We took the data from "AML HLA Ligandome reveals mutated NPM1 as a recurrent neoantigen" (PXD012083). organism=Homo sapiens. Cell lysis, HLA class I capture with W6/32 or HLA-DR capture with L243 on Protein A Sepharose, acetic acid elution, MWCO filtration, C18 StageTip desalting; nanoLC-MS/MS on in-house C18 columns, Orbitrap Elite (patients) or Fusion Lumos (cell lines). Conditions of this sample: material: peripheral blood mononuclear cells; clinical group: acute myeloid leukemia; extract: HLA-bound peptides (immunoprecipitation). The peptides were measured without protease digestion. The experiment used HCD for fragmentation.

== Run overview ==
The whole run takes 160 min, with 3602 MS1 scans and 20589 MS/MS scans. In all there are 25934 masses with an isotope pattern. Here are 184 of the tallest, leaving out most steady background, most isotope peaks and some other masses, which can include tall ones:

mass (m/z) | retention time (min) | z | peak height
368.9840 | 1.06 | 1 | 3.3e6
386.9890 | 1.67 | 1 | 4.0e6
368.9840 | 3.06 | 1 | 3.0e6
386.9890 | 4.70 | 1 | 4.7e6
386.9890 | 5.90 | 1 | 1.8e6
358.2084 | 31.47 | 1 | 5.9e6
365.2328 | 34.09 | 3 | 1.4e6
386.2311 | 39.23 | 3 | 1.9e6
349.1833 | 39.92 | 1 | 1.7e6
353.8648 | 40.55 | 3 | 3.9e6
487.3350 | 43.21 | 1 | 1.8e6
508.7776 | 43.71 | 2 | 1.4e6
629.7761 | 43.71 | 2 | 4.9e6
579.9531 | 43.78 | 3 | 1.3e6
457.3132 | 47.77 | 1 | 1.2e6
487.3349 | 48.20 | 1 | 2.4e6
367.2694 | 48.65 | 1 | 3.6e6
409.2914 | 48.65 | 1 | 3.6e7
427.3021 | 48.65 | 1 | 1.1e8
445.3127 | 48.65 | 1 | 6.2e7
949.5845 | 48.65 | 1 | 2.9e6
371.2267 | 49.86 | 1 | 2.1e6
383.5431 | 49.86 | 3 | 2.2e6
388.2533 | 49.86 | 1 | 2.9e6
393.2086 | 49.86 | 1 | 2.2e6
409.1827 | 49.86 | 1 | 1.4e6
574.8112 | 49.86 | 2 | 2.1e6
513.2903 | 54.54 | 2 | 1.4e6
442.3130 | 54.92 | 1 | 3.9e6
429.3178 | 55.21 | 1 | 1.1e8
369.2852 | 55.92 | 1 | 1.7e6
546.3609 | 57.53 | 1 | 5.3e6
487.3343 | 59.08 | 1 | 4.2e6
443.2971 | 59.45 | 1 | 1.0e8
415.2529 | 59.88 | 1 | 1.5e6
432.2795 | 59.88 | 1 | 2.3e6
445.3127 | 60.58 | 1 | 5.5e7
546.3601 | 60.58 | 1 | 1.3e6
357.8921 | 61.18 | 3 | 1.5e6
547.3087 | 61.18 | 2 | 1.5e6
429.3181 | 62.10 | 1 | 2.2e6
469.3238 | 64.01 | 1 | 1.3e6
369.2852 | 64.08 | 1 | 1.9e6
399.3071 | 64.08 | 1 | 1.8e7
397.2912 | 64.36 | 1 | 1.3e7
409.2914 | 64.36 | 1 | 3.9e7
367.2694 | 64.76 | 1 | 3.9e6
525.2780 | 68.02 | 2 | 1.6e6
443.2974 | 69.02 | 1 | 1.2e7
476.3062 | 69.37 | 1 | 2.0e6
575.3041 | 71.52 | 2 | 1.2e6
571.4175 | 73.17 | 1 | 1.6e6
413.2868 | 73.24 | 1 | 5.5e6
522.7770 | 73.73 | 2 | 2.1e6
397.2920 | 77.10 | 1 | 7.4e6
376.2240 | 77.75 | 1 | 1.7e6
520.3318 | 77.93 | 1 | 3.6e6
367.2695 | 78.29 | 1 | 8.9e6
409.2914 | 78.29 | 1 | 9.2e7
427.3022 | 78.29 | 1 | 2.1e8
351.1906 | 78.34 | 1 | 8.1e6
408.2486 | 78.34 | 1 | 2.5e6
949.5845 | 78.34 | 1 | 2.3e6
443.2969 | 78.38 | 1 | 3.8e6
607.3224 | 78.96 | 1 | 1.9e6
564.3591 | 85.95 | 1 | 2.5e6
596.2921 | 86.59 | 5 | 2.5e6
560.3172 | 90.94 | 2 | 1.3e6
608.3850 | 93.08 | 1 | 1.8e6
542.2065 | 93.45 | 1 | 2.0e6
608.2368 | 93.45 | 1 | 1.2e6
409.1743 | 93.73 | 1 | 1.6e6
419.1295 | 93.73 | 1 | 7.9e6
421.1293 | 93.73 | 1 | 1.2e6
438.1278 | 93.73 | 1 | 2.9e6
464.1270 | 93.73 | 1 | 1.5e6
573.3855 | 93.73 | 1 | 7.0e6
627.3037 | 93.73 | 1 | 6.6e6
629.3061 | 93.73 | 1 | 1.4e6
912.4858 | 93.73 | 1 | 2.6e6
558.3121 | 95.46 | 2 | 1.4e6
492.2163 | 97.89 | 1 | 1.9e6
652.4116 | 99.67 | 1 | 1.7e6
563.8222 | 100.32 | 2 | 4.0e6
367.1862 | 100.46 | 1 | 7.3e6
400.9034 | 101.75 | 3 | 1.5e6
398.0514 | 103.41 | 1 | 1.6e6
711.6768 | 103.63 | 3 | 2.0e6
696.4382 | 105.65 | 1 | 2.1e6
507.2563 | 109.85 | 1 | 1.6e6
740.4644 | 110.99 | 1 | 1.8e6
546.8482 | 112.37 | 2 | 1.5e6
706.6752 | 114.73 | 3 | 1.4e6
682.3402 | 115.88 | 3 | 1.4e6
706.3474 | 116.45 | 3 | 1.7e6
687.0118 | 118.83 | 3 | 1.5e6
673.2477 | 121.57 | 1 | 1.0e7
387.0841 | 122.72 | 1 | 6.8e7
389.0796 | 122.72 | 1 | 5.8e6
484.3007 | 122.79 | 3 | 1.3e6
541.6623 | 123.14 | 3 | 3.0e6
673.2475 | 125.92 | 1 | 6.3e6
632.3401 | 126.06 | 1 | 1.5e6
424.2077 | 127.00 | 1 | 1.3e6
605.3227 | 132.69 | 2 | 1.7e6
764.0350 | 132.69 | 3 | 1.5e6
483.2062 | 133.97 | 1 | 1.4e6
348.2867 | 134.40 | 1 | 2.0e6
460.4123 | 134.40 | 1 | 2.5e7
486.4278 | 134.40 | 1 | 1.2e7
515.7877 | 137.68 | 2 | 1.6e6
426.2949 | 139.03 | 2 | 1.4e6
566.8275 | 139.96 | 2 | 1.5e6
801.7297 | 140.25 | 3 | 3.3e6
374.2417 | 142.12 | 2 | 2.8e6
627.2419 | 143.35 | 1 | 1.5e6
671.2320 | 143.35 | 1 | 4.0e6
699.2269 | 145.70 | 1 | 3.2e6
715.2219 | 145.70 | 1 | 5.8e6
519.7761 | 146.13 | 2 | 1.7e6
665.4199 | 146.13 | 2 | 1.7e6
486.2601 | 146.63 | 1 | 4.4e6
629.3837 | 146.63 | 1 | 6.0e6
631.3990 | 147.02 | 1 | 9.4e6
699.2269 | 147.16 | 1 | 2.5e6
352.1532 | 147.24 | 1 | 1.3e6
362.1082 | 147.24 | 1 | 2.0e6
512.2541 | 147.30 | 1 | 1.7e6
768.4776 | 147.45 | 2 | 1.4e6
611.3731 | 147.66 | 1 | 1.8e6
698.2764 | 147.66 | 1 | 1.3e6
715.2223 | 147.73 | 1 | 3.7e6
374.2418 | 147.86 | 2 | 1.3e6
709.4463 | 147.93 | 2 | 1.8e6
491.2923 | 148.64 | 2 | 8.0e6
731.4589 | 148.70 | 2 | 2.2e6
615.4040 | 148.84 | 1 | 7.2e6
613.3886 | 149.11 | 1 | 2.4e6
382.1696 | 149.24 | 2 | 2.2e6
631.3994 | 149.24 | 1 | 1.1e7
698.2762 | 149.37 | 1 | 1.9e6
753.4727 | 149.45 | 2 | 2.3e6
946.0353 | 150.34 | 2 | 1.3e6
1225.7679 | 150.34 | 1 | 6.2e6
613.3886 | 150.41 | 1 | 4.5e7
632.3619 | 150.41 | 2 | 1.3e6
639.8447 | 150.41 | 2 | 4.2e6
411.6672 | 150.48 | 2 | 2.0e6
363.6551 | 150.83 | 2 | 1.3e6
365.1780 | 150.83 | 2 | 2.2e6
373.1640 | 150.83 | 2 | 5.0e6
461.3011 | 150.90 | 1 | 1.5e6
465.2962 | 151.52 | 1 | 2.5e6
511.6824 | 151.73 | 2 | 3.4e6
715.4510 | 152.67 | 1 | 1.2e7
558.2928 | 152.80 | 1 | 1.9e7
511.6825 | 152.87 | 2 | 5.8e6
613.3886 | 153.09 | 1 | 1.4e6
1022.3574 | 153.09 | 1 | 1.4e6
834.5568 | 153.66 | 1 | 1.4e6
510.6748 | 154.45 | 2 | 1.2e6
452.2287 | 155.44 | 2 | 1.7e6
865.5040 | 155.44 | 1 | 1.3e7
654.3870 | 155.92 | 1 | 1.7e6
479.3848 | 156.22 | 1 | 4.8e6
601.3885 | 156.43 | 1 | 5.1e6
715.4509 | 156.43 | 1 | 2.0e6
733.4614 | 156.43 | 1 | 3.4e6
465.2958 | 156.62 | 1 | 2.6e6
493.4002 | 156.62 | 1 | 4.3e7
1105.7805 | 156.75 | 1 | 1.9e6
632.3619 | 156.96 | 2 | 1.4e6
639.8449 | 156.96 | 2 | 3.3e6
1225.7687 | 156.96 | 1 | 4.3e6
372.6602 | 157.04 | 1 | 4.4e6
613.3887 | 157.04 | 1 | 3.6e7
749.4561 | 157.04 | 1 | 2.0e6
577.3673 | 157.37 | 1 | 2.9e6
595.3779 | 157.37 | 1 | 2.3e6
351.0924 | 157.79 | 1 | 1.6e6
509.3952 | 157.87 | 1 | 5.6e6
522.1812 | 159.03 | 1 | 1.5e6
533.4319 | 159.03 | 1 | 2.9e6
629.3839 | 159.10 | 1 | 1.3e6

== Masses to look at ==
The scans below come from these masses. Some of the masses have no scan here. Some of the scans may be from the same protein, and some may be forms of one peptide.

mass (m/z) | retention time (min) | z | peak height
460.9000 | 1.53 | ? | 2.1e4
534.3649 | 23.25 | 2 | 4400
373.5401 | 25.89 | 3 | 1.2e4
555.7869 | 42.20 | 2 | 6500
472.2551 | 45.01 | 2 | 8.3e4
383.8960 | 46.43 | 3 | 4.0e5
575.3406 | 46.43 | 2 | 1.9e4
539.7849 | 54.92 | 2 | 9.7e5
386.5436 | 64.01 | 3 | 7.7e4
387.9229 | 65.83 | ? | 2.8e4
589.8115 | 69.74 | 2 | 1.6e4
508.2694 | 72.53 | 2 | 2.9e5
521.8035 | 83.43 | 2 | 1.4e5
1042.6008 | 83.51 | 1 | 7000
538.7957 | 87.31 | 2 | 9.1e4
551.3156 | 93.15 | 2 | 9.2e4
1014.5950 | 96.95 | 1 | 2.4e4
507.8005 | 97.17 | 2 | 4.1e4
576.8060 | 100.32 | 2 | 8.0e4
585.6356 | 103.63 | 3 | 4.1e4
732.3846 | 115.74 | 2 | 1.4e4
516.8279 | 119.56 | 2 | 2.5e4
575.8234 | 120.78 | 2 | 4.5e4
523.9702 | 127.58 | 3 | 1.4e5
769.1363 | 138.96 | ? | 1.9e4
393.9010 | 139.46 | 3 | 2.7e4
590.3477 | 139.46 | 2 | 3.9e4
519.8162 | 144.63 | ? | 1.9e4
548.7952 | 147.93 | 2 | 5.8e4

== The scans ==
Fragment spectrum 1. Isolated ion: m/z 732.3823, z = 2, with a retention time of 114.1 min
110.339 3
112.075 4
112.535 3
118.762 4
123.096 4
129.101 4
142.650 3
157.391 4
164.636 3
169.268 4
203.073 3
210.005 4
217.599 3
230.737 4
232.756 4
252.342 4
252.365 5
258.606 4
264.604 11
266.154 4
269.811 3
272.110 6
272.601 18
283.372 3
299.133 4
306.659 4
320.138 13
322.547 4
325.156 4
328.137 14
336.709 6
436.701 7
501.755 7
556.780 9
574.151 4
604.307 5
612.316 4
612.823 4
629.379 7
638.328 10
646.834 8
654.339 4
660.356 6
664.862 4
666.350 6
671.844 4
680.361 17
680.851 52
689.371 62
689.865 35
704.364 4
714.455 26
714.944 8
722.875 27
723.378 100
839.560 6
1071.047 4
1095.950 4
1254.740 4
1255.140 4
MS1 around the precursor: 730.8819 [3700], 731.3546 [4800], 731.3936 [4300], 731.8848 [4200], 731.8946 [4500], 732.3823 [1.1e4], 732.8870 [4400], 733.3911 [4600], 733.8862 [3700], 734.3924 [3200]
Leading candidate: no peptide assigned

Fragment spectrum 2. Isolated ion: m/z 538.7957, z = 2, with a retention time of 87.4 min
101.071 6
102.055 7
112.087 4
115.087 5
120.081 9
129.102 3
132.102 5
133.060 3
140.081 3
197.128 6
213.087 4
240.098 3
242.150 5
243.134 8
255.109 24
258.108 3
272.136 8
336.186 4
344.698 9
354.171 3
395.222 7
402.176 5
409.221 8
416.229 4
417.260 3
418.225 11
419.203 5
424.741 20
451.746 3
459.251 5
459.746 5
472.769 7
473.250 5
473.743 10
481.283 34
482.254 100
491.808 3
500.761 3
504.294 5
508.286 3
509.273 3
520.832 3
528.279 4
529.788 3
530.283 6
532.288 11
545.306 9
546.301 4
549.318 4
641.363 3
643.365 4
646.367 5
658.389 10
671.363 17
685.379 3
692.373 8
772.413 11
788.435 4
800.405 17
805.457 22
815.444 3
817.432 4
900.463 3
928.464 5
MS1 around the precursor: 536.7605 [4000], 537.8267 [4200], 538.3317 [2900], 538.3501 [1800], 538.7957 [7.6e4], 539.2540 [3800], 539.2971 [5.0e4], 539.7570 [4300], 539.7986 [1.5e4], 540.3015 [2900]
Leading candidate: DRFLREQI (confidence 99%)
Protein: La-related protein 7 (LARP7, Q4G0J3)
Peak labels: Imm-Q at 101.071, Imm-E at 102.055, Imm-R-NH3 at 112.087, Imm-F at 120.081, y(1) at 132.102, int. EQ-H2O at 240.098, y(2)-H2O at 242.150, y(2)-NH3 at 243.134, b(2)-NH3 at 255.109, int. EQ at 258.108, b(2) at 272.136, b(5)-NH3^2 at 336.186, b(5)^2 at 344.698, b(3)-NH3 at 402.176, b(6)^2 at 409.221, int. RFL at 417.260, b(3) at 419.203, y(7)-NH3^2 at 472.769, b(7)^2 at 473.250, y(7)^2 at 481.283, a(4) at 504.294, y(4)-NH3 at 528.279, p-H2O^2 at 529.788, p-NH3^2 at 530.283, b(4) at 532.288, y(4) at 545.306, int. FLRE at 546.301, y(5)-NH3 at 641.363, y(5) at 658.389, b(5)-NH3 at 671.363, y(6)-NH3 at 788.435, b(6)-NH3 at 800.405, y(6) at 805.457, b(6) at 817.432, b(7)-NH3 at 928.464

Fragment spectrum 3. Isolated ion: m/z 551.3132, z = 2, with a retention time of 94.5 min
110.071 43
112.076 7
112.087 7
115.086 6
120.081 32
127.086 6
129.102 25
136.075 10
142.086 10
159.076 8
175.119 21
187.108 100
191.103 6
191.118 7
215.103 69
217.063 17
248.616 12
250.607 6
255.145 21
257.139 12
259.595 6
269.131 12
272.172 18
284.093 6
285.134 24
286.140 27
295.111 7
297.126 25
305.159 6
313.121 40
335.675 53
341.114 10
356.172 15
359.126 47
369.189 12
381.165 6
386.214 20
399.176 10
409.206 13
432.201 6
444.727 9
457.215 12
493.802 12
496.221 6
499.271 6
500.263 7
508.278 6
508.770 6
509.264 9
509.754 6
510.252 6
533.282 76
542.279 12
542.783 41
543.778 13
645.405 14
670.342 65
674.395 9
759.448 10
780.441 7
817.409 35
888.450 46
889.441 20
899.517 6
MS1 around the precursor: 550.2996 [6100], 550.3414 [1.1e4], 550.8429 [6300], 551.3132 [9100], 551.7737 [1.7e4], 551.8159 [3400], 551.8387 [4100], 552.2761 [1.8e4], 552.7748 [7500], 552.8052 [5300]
Leading candidate: DARNPLLFR (confidence 90%)
Protein: Large subunit GTPase 1 homolog (LSG1, Q9H089)
Peak labels: Imm-R-NH3 at 112.087, Imm-F at 120.081, a(2) at 159.076, y(1) at 175.119, y(2)-NH3 at 305.159, b(4) at 457.215, y(8)^2 at 493.802, y(5) at 645.405, y(6) at 759.448, b(7) at 780.441
Likely also present: DVAFHFNPR (2+, m/z 551.77): b(2) at 215.103, y(2) at 272.172, b(3) at 286.140, y(3) at 386.214, y(4) at 533.282, y(5) at 670.342, y(6) at 817.409, y(7) at 888.450

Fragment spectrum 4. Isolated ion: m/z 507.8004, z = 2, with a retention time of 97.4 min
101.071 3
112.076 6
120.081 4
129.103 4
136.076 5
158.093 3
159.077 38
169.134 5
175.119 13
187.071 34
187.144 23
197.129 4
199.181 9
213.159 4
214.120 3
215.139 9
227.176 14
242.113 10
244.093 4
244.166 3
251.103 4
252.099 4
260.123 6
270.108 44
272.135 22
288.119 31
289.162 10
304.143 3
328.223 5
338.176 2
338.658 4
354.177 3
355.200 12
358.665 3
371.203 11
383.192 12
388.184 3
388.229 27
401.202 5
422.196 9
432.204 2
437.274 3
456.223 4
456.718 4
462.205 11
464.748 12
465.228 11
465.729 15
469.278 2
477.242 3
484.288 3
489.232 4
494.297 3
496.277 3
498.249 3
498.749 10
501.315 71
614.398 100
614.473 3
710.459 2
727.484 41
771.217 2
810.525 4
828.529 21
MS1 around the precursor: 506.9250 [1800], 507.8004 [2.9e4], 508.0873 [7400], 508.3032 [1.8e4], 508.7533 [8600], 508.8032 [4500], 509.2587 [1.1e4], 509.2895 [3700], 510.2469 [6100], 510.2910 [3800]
Leading candidate: DATLLIVNR (confidence 99%)
Protein: E3 ubiquitin-protein ligase BRE1B (RNF40, O75150)
Peak labels: y(1)-NH3 at 158.093, a(2) at 159.077, y(1) at 175.119, b(2) at 187.071, int. TL-CO at 187.144, int. TL-H2O at 197.129, int. LL-CO at 199.181, int. IV at 213.159, int. VN at 214.120, int. TL at 215.139, int. LL at 227.176, a(3) at 260.123, b(3)-H2O at 270.108, y(2)-NH3 at 272.135, b(3) at 288.119, y(2) at 289.162, int. TLL at 328.223, y(3)-NH3 at 371.203, b(4)-H2O at 383.192, y(3) at 388.229, b(4) at 401.202, y(4)-NH3 at 484.288, b(5)-H2O at 496.277, y(4) at 501.315, y(5) at 614.398, y(6)-NH3 at 710.459, y(6) at 727.484, y(7)-H2O at 810.525, y(7) at 828.529

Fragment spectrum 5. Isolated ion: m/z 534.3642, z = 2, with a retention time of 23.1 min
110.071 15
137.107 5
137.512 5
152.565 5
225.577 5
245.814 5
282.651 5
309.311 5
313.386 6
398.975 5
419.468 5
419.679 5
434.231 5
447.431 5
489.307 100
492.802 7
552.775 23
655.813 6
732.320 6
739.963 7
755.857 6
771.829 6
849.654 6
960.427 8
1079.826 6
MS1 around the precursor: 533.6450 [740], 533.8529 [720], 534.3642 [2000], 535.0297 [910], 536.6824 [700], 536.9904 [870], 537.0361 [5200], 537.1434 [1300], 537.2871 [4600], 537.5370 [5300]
Leading candidate: not identified

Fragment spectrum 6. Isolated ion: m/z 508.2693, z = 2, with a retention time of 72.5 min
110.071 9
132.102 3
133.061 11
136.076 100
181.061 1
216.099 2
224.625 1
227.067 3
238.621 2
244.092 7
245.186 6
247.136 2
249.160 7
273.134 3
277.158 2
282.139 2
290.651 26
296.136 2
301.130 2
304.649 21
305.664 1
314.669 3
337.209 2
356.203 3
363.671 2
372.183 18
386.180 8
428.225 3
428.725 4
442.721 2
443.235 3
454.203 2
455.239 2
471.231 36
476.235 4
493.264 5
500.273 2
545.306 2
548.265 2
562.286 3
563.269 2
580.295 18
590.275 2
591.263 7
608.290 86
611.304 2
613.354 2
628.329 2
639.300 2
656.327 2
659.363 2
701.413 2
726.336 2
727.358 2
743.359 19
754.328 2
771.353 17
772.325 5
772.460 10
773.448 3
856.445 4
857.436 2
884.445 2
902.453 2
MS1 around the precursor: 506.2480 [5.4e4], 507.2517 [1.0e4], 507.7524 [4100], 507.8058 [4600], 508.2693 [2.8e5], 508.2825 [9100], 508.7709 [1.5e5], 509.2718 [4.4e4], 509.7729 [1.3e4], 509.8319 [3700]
Leading candidate: DQARHYLL (confidence 99%)
Protein: Tetratricopeptide repeat protein 9C (TTC9C, Q8N5M4)
Peak labels: Imm-H at 110.071, y(1) at 132.102, Imm-Y at 136.076, a(2) at 216.099, b(2)-NH3 at 227.067, b(2) at 244.092, y(2) at 245.186, int. HY-CO at 273.134, b(5)-NH3^2 at 296.136, int. HY at 301.130, b(5)^2 at 304.649, int. QAR at 356.203, b(6)^2 at 386.180, b(7)^2 at 442.721, a(4) at 443.235, b(4)-NH3 at 454.203, b(4) at 471.231, int. QARH at 493.264, y(4) at 545.306, a(5) at 580.295, b(5)-H2O at 590.275, b(5)-NH3 at 591.263, b(5) at 608.290, y(5) at 701.413, a(6) at 743.359, b(6)-NH3 at 754.328, b(6) at 771.353, a(7) at 856.445, b(7) at 884.445

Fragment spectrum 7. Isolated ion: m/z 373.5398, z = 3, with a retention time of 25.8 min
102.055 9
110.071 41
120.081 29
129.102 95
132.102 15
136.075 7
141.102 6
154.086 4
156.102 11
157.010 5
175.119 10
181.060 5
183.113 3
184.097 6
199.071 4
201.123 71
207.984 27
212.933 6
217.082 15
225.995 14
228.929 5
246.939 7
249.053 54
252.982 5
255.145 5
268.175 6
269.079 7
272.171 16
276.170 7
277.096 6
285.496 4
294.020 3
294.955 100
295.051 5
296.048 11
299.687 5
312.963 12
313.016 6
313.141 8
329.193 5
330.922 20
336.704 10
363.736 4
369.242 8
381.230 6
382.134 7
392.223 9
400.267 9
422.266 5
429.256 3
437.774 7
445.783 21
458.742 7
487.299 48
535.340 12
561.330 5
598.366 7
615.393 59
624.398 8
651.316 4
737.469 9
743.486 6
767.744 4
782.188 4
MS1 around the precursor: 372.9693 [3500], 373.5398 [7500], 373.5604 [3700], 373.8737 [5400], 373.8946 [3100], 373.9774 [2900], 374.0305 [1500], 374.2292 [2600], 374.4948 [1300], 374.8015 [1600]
Leading candidate: DEHLRHKAL (confidence 90%)
Protein: Beta-1,3-galactosyl-O-glycosyl-glycoprotein beta-1,6-N-acetylglucosaminyltransferase (GCNT1, Q02742)
Peak labels: Imm-E at 102.055, Imm-H at 110.071, y(1) at 132.102, a(2) at 217.082, y(6)^2 at 369.242, b(3) at 382.134, y(7)-NH3^2 at 429.256, y(7)^2 at 437.774, b(7)^2 at 458.742, y(5) at 624.398, b(5) at 651.316, y(6) at 737.469

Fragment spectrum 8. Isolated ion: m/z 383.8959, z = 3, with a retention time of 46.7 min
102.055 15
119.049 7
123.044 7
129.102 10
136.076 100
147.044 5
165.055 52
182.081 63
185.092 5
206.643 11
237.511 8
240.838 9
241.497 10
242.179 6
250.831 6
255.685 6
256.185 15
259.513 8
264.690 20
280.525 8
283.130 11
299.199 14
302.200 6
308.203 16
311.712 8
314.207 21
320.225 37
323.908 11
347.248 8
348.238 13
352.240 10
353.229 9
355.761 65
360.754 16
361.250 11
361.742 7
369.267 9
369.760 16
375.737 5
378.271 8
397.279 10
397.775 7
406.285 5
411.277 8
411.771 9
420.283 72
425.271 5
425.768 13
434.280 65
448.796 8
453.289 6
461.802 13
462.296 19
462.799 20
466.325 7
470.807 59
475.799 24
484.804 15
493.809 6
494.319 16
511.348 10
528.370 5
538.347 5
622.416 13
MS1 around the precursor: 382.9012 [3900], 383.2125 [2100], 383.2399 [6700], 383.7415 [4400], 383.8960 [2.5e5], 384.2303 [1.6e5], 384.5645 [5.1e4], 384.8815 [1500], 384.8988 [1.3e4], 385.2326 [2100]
Leading candidate: RVRVKVETY (confidence 99%)
Protein: Replication protein A 70 kDa DNA-binding subunit (RPA1, P27694)
Peak labels: Imm-E at 102.055, Imm-Y at 136.076, y(1) at 182.081, b(3)^2 at 206.643, y(2) at 283.130, b(5)-NH3^2 at 311.712, b(5)^2 at 320.225, b(6)-H2O^2 at 360.754, b(6)-NH3^2 at 361.250, b(6)^2 at 369.760, b(7)-H2O^2 at 425.271, b(7)-NH3^2 at 425.768, b(7)^2 at 434.280, b(8)-H2O^2 at 475.799, b(8)^2 at 484.804, b(4)-NH3 at 494.319, b(4) at 511.348, b(5)-NH3 at 622.416

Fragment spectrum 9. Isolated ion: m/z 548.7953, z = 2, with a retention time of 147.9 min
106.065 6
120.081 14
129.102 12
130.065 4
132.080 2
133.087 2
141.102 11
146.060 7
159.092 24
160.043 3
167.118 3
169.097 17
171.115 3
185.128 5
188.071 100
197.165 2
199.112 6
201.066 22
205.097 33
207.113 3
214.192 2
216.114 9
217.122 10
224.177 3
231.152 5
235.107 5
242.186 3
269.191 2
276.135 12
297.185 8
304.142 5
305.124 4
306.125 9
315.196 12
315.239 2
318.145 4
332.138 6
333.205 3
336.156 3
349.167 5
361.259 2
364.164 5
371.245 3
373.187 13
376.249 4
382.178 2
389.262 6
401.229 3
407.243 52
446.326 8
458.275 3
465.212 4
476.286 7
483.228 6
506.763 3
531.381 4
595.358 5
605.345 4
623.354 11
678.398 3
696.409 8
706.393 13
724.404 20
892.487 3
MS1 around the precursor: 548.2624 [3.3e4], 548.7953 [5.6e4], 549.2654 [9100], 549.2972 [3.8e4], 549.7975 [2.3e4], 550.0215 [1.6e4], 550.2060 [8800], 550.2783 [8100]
Leading candidate: KLFSFTPAW (confidence 99%)
Protein: Apoptosis-associated speck-like protein containing a CARD (PYCARD, Q9ULZ3)
Peak labels: Imm-F at 120.081, Imm-W at 159.092, y(1) at 205.097, a(2) at 214.192, b(2)-H2O at 224.177, b(2) at 242.186, y(2) at 276.135, int. SFT-H2O at 318.145, int. SFT at 336.156, a(3) at 361.259, int. FSF-H2O at 364.164, b(3)-H2O at 371.245, y(3) at 373.187, int. FSF at 382.178, b(4)-H2O at 458.275, b(4) at 476.286, a(5) at 595.358, b(5)-H2O at 605.345, b(5) at 623.354, a(6) at 696.409, b(6)-H2O at 706.393, b(6) at 724.404, b(8) at 892.487

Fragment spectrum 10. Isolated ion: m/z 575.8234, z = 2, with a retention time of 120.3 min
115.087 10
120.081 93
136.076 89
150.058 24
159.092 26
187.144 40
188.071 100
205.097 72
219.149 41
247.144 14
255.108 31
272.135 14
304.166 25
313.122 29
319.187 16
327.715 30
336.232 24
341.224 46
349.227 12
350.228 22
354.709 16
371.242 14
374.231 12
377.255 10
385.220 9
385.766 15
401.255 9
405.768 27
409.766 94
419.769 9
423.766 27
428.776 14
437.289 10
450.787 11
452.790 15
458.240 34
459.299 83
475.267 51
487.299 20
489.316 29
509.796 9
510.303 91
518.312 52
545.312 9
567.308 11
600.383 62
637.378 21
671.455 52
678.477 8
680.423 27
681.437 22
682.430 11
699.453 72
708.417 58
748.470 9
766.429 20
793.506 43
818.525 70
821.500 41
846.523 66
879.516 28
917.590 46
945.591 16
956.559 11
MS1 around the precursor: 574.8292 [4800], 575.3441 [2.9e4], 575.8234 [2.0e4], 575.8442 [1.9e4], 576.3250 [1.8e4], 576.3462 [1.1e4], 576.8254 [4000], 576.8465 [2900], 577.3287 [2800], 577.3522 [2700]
Leading candidate: DRLLRAIYM (confidence 99%)
Protein: Beta-1,3-galactosyl-O-glycosyl-glycoprotein beta-1,6-N-acetylglucosaminyltransferase (GCNT1, Q02742)
Peak labels: Imm-Y at 136.076, y(1) at 150.058, b(2)-NH3 at 255.108, b(2) at 272.135, y(2) at 313.122, b(6)-NH3^2 at 354.709, b(3) at 385.220, b(7)^2 at 419.769, y(8)-NH3^2 at 509.796, y(8)^2 at 518.312, p-NH3^2 at 567.308, b(5)-NH3 at 637.378, b(6)-NH3 at 708.417, y(6) at 766.429, b(7)-NH3 at 821.500, y(7) at 879.516
Likely also present: TIRTKVFVW (2+, m/z 575.34): y(1) at 205.097, y(2) at 304.166, b(3) at 371.242, b(5) at 600.383, b(6) at 699.453, b(7) at 846.523, b(8) at 945.591

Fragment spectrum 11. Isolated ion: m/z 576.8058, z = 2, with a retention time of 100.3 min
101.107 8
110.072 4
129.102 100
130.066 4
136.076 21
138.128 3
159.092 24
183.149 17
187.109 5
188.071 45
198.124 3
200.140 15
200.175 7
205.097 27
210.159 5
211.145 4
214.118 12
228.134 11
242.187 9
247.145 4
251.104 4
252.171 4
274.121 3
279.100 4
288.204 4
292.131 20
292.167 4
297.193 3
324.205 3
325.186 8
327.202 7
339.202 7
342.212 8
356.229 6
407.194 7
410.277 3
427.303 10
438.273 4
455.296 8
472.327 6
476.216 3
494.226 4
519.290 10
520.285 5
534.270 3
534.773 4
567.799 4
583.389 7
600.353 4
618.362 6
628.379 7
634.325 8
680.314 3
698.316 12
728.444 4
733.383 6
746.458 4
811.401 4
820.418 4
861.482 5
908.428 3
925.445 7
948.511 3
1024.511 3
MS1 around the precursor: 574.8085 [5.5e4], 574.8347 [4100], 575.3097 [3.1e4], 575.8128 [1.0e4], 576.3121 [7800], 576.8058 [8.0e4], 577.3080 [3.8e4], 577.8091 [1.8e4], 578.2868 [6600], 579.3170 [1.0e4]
Leading candidate: KVNLKYDSW (confidence 99%)
Protein: Cytoplasmic dynein 1 heavy chain 1 (DYNC1H1, Q14204)
Peak labels: a(1) at 101.107, Imm-Y at 136.076, Imm-W at 159.092, a(2) at 200.175, y(1) at 205.097, b(2)-H2O at 210.159, b(2)-NH3 at 211.145, y(2)-H2O at 274.121, y(2) at 292.131, b(3)-H2O at 324.205, b(3)-NH3 at 325.186, int. VNL at 327.202, b(3) at 342.212, int. NLK at 356.229, int. KYD at 407.194, a(4) at 427.303, b(4)-NH3 at 438.273, b(4) at 455.296, int. KYDS at 494.226, int. NLKY at 519.290, p-H2O^2 at 567.799, b(5) at 583.389, y(5)-H2O at 680.314, y(5) at 698.316, b(6)-H2O at 728.444, b(6) at 746.458, y(6) at 811.401, b(7) at 861.482, y(7)-NH3 at 908.428, y(7) at 925.445, b(8) at 948.511, y(8) at 1024.511

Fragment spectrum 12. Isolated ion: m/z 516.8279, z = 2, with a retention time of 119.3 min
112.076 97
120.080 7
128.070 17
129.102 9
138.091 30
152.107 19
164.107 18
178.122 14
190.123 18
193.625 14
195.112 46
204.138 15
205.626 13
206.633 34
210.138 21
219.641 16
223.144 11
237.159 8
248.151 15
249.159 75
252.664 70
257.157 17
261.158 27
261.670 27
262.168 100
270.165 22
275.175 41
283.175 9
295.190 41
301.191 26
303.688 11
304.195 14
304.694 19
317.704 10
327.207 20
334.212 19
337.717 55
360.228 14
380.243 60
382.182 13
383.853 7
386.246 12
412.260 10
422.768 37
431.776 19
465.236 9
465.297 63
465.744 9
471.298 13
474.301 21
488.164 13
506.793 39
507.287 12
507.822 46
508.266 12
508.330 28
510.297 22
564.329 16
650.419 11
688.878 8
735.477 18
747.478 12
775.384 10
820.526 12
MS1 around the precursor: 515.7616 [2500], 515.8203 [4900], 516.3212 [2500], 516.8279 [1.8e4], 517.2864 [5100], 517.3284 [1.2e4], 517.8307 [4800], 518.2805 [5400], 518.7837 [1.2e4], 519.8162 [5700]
Leading candidate: none found

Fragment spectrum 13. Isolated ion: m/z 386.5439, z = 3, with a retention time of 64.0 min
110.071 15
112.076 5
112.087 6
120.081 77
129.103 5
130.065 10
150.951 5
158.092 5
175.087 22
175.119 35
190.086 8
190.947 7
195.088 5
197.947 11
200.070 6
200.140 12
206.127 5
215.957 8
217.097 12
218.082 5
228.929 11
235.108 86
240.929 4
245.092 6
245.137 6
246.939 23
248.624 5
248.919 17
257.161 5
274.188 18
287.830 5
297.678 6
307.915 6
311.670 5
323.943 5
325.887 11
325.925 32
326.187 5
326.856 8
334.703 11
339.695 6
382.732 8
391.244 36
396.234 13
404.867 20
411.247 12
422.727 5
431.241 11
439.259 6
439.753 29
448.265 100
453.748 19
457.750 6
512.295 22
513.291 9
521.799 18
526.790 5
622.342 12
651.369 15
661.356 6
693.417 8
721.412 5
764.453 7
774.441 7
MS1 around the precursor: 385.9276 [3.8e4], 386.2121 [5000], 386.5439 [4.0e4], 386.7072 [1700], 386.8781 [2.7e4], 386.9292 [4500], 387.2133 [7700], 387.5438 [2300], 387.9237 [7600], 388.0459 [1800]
Leading candidate: DFNLRTHVR (confidence 99%)
Protein: Transcriptional repressor protein YY1 (YY1, P25490) (or a close relative)
Peak labels: Imm-H at 110.071, Imm-R-NH3 at 112.087, Imm-F at 120.081, y(1)-NH3 at 158.092, y(1) at 175.119, y(3)^2 at 206.127, a(2) at 235.108, b(2)-H2O at 245.092, y(2)-NH3 at 257.161, y(2) at 274.188, y(5)-NH3^2 at 326.187, y(5)^2 at 334.703, y(6)-NH3^2 at 382.732, y(6)^2 at 391.244, y(3) at 411.247, y(7)-H2O^2 at 439.259, y(7)-NH3^2 at 439.753, y(7)^2 at 448.265, y(4) at 512.295, y(8)-NH3^2 at 513.291, y(8)^2 at 521.799, y(5)-NH3 at 651.369, y(6)-NH3 at 764.453

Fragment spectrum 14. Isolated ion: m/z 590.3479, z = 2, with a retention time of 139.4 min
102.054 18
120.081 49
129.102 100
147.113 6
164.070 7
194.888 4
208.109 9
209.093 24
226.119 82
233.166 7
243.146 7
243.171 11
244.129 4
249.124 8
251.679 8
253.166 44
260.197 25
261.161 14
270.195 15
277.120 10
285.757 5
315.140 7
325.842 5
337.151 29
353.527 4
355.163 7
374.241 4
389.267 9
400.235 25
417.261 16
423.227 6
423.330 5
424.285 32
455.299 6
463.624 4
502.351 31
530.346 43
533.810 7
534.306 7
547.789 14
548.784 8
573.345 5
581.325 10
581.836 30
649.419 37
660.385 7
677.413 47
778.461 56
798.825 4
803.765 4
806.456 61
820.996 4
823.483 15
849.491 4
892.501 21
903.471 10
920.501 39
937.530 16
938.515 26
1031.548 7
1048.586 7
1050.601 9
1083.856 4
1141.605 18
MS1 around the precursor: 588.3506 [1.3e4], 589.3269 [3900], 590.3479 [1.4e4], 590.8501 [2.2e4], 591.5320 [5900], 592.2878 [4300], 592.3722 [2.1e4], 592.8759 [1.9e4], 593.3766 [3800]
Leading candidate: LRFLFENKL (confidence 99%)
Protein: Cell division cycle protein 16 homolog (CDC16, Q13042)
Peak labels: Imm-E at 102.054, Imm-F at 120.081, int. FL-CO at 233.166, int. NK at 243.146, y(2)-NH3 at 243.171, int. FE-CO at 249.124, b(2)-NH3 at 253.166, y(2) at 260.197, int. FL at 261.161, b(2) at 270.195, int. FE at 277.120, y(3) at 374.241, a(3) at 389.267, b(3)-NH3 at 400.235, b(3) at 417.261, a(4) at 502.351, b(4) at 530.346, y(8)^2 at 533.810, p-NH3^2 at 581.836, a(5) at 649.419, b(5)-NH3 at 660.385, b(5) at 677.413, a(6) at 778.461, b(6) at 806.456, y(7)-H2O at 892.501, b(7)-NH3 at 903.471, b(7) at 920.501, b(8) at 1048.586

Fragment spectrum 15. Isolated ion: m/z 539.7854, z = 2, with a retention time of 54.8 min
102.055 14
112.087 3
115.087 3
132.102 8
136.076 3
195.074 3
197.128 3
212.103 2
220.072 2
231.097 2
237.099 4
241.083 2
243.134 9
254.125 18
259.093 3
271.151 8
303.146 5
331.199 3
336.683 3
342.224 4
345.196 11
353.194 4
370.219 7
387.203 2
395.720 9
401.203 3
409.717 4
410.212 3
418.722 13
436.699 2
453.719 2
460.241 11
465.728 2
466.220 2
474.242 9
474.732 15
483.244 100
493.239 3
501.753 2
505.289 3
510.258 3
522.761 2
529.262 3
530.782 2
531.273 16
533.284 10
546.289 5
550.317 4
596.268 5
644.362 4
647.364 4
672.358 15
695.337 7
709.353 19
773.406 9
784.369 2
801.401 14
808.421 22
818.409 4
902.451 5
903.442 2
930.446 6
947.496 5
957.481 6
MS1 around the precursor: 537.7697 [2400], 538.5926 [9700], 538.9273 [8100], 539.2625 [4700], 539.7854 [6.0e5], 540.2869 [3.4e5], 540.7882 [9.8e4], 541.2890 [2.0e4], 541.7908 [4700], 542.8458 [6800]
Leading candidate: NRVYREEL (confidence 99%)
Protein: Annexin A1 (ANXA1, P04083)
Peak labels: Imm-E at 102.055, Imm-R-NH3 at 112.087, y(1) at 132.102, Imm-Y at 136.076, int. EE-CO at 231.097, int. EE-H2O at 241.083, y(2)-H2O at 243.134, b(2)-NH3 at 254.125, int. EE at 259.093, b(2) at 271.151, b(5)-NH3^2 at 336.683, a(3) at 342.224, b(5)^2 at 345.196, b(3)-NH3 at 353.194, b(3) at 370.219, b(6)-NH3^2 at 401.203, b(6)^2 at 409.717, b(7)-NH3^2 at 465.728, b(7)^2 at 474.242, a(4) at 505.289, y(4)-NH3 at 529.262, p-H2O^2 at 530.782, p-NH3^2 at 531.273, b(4) at 533.284, y(4) at 546.289, b(5)-NH3 at 672.358, y(5) at 709.353, b(6)-NH3 at 801.401, y(6) at 808.421, b(7)-NH3 at 930.446, y(7)-NH3 at 947.496

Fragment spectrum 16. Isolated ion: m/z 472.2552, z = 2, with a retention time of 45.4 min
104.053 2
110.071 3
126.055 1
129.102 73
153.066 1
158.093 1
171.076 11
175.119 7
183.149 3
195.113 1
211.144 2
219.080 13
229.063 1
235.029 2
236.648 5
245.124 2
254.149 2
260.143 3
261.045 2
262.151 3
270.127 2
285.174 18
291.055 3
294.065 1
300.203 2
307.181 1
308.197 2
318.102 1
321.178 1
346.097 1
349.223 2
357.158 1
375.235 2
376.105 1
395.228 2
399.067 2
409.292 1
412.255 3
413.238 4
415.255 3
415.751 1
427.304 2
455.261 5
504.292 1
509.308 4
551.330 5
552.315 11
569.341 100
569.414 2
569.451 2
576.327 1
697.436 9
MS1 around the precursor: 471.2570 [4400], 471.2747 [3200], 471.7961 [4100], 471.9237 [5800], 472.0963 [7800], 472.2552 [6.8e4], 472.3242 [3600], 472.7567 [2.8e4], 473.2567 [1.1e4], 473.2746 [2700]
Leading candidate: DMKPPISR (confidence 99%)
Protein: SR-related and CTD-associated factor 4 (SCAF4, O95104)
Peak labels: Imm-M at 104.053, y(1)-NH3 at 158.093, y(1) at 175.119, int. PI-CO at 183.149, int. PP at 195.113, int. PI at 211.144, a(2) at 219.080, b(2)-H2O at 229.063, y(4)^2 at 236.648, y(2)-NH3 at 245.124, int. MK at 260.143, y(2) at 262.151, y(5)^2 at 285.174, int. PPI at 308.197, y(6)^2 at 349.223, b(3)-H2O at 357.158, y(3) at 375.235, int. PPIS at 395.228, y(4)-NH3 at 455.261, y(5)-H2O at 551.330, y(5)-NH3 at 552.315, y(5) at 569.341, y(6) at 697.436

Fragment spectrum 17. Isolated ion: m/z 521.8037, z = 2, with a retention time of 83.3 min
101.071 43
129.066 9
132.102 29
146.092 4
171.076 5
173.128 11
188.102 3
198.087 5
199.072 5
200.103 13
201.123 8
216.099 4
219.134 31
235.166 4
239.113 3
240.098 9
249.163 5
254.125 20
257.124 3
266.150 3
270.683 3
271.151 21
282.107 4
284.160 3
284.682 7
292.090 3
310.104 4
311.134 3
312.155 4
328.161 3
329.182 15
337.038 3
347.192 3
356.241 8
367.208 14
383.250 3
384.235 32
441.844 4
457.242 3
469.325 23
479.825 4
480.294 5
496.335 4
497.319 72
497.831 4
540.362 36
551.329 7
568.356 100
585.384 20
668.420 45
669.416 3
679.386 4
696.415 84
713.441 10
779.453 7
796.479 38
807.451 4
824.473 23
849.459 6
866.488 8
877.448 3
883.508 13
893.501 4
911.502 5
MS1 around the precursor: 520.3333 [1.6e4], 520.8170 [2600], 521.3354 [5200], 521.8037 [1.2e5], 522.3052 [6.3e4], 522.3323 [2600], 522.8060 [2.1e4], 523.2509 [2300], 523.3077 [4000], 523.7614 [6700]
Leading candidate: NRLLAQQSL (confidence 99%)
Protein: DNA-binding protein SATB1 (SATB1, Q01826)
Peak labels: Imm-Q at 101.071, y(1) at 132.102, int. QS-CO at 188.102, int. QS-H2O at 198.087, int. AQ at 200.103, y(2)-H2O at 201.123, int. QS at 216.099, y(2) at 219.134, b(4)^2 at 249.163, b(2)-NH3 at 254.125, int. QQ at 257.124, b(2) at 271.151, b(5)^2 at 284.682, int. AQQ at 328.161, y(3)-H2O at 329.182, y(3) at 347.192, a(3) at 356.241, b(3)-NH3 at 367.208, b(3) at 384.235, y(4)-H2O at 457.242, a(4) at 469.325, b(4)-NH3 at 480.294, b(4) at 497.319, a(5) at 540.362, b(5)-NH3 at 551.329, b(5) at 568.356, a(6) at 668.420, b(6)-NH3 at 679.386, b(6) at 696.415, a(7) at 796.479, b(7)-NH3 at 807.451, b(7) at 824.473, a(8) at 883.508, b(8)-H2O at 893.501, b(8) at 911.502

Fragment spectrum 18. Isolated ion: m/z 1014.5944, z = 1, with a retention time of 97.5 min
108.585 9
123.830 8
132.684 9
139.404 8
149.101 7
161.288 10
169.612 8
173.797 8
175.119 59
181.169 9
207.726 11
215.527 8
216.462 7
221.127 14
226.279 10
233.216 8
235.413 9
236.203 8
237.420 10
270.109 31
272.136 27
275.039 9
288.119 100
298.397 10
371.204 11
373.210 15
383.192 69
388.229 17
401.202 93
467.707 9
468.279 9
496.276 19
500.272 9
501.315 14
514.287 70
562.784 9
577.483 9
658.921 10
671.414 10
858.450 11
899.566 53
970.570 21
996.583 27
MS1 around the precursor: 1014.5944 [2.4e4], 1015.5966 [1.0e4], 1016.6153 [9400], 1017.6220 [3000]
The same neutral mass as scan 4, at another charge and at about the same time. Shared peaks include that scan's b(3), b(4), y(1), y(3) and y(4).
Leading candidate: DATLLIVNR (confidence 99%)
Protein: E3 ubiquitin-protein ligase BRE1B (RNF40, O75150)
Peak labels: y(1) at 175.119, b(3) at 288.119, a(4) at 373.210, b(4)-H2O at 383.192, y(3) at 388.229, b(4) at 401.202, b(5)-H2O at 496.276, y(4) at 501.315, b(5) at 514.287, y(8) at 899.566, p-H2O at 996.583

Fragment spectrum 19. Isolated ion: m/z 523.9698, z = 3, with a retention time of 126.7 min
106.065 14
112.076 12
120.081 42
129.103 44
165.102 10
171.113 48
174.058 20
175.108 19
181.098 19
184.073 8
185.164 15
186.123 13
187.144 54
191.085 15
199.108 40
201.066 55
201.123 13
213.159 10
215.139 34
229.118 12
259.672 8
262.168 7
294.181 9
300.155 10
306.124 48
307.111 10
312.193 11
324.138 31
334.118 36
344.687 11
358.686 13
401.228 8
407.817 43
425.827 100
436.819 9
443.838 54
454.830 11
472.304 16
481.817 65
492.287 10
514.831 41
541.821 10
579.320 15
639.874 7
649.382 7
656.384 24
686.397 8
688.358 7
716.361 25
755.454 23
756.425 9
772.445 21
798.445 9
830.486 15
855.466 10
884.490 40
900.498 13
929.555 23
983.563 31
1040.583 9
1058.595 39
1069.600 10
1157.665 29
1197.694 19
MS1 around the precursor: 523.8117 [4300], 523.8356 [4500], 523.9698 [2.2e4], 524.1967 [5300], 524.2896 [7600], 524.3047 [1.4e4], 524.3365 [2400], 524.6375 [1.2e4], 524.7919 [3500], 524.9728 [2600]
Leading candidate: unassigned

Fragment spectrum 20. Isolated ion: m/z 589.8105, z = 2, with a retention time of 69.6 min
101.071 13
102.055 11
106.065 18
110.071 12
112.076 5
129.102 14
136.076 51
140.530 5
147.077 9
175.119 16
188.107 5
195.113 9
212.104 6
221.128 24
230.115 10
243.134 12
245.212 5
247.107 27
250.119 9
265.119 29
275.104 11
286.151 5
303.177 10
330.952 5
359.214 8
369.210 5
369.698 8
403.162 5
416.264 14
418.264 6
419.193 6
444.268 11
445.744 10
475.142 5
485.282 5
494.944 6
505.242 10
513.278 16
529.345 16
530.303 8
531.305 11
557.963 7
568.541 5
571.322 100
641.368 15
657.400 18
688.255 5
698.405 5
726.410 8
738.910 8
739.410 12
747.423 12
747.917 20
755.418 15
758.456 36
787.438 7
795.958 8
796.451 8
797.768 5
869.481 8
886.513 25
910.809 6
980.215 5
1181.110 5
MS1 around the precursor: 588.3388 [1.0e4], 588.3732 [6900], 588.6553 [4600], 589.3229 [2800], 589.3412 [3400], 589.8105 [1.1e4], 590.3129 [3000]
Leading candidate: EYQTQLIQR (confidence 99%)
Protein: Cytoplasmic dynein 1 heavy chain 1 (DYNC1H1, Q14204)
Peak labels: Imm-Q at 101.071, a(1) at 102.055, Imm-Y at 136.076, y(1) at 175.119, a(2) at 265.119, b(2)-H2O at 275.104, y(2)-NH3 at 286.151, y(2) at 303.177, b(3)-H2O at 403.162, y(3) at 416.264, y(4) at 529.345, y(5) at 657.400, y(6) at 758.456, y(7)-NH3 at 869.481, y(7) at 886.513

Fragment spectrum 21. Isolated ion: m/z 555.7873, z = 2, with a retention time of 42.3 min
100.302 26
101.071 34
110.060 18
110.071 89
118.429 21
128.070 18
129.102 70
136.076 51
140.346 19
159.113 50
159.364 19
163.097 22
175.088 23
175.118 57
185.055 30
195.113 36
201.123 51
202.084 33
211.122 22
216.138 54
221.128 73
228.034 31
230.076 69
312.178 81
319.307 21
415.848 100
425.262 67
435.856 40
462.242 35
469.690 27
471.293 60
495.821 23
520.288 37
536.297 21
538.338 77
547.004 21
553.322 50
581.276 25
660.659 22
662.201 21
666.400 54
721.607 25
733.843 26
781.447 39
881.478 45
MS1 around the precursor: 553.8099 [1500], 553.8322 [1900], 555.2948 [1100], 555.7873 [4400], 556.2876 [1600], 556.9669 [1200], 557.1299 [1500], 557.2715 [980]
Leading candidate: DNTNLQIHR (confidence 99%)
Protein: Probable E3 ubiquitin-protein ligase HECTD4 (HECTD4, Q9Y4D8)
Peak labels: Imm-Q at 101.071, Imm-H at 110.071, y(1) at 175.118, a(2) at 202.084, b(2) at 230.076, y(2) at 312.178, y(3) at 425.262, y(4)-NH3 at 536.297, y(4) at 553.322, y(5) at 666.400, y(7) at 881.478

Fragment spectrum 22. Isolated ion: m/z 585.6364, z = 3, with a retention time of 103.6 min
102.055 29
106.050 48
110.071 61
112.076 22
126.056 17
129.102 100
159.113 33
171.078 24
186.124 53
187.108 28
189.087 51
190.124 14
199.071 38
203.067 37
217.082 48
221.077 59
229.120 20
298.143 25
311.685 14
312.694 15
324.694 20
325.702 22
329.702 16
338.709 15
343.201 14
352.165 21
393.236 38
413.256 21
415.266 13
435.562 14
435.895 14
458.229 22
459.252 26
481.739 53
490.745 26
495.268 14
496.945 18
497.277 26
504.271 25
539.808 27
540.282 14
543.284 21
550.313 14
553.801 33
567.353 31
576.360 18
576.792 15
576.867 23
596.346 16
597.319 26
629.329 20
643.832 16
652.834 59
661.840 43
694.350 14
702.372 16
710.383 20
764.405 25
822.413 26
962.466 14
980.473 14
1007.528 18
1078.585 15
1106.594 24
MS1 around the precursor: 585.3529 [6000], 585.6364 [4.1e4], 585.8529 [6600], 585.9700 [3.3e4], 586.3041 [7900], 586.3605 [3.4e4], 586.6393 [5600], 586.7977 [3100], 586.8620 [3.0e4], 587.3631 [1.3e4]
Leading candidate: unassigned

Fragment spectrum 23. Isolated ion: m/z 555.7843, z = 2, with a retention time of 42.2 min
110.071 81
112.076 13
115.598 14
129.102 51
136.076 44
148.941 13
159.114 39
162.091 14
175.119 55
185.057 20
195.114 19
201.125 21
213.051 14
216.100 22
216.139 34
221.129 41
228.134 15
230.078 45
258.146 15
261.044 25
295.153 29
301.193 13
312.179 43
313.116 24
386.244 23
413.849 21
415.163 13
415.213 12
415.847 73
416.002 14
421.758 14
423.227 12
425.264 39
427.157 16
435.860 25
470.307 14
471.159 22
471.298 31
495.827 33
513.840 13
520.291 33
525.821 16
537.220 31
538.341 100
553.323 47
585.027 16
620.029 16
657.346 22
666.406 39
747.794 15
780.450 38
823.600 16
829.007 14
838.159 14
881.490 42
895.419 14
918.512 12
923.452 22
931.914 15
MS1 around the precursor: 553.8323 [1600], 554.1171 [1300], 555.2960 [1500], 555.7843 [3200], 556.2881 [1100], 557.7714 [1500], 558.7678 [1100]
The same precursor as scan 21 and at about the same time. Recurring here: that scan's b(2), y(1), y(2), y(3), y(4), y(5) and y(7).
Leading candidate: DNTNLQIHR (confidence 99%)
Protein: Probable E3 ubiquitin-protein ligase HECTD4 (HECTD4, Q9Y4D8)
Peak labels: Imm-H at 110.071, y(1) at 175.119, b(2)-NH3 at 213.051, b(2) at 230.078, y(2)-NH3 at 295.153, y(2) at 312.179, b(3)-H2O at 313.116, y(3) at 425.264, b(4)-H2O at 427.157, y(4) at 553.323, y(5) at 666.406, y(6) at 780.450, y(7) at 881.490

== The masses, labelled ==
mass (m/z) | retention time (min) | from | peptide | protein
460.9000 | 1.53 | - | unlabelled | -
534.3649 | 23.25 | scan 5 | unlabelled | -
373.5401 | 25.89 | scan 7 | DEHLRHKAL | GCNT1
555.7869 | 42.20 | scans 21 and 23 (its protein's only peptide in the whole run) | DNTNLQIHR | HECTD4 (rests on one peptide)
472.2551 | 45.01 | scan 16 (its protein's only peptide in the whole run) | DMKPPISR | SCAF4 (rests on one peptide)
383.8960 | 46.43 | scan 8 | RVRVKVETY | RPA1
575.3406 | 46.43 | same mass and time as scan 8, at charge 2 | RVRVKVETY | RPA1
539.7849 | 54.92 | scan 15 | NRVYREEL | ANXA1
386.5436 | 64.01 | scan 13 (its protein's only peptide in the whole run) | DFNLRTHVR | YY1 (or a close relative) (rests on one peptide)
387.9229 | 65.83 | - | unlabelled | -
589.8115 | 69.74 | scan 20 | EYQTQLIQR | DYNC1H1
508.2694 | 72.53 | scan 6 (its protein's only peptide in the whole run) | DQARHYLL | TTC9C (rests on one peptide)
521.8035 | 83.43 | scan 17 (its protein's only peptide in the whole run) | NRLLAQQSL | SATB1 (rests on one peptide)
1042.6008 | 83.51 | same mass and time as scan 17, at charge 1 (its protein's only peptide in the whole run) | NRLLAQQSL | SATB1 (rests on one peptide)
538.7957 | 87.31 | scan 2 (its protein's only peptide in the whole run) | DRFLREQI | LARP7 (rests on one peptide)
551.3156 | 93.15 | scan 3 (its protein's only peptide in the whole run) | DARNPLLFR | LSG1 (rests on one peptide)
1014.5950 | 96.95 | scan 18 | DATLLIVNR | RNF40
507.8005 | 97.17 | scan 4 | DATLLIVNR | RNF40
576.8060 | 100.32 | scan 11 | KVNLKYDSW | DYNC1H1
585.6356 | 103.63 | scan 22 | unlabelled | -
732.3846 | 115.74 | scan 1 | unlabelled | -
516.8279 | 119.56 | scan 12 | unlabelled | -
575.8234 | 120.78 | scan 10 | DRLLRAIYM | GCNT1
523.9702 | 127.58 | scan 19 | unlabelled | -
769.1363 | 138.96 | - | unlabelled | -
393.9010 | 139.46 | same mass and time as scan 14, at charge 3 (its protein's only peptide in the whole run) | LRFLFENKL | CDC16 (rests on one peptide)
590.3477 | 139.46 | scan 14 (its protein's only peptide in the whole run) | LRFLFENKL | CDC16 (rests on one peptide)
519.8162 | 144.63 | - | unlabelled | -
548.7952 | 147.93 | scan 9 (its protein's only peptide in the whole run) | KLFSFTPAW | PYCARD (rests on one peptide)

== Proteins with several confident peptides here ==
- Scans 7 and 10: 2 peptides of Beta-1,3-galactosyl-O-glycosyl-glycoprotein beta-1,6-N-acetylglucosaminyltransferase (GCNT1, Q02742). These scans cover residues 137-145 and 415-423 of its 428 residues.
- Scans 11 and 20: 2 peptides of Cytoplasmic dynein 1 heavy chain 1 (DYNC1H1, Q14204). These scans cover residues 603-611 and 1115-1123 of its 4646 residues.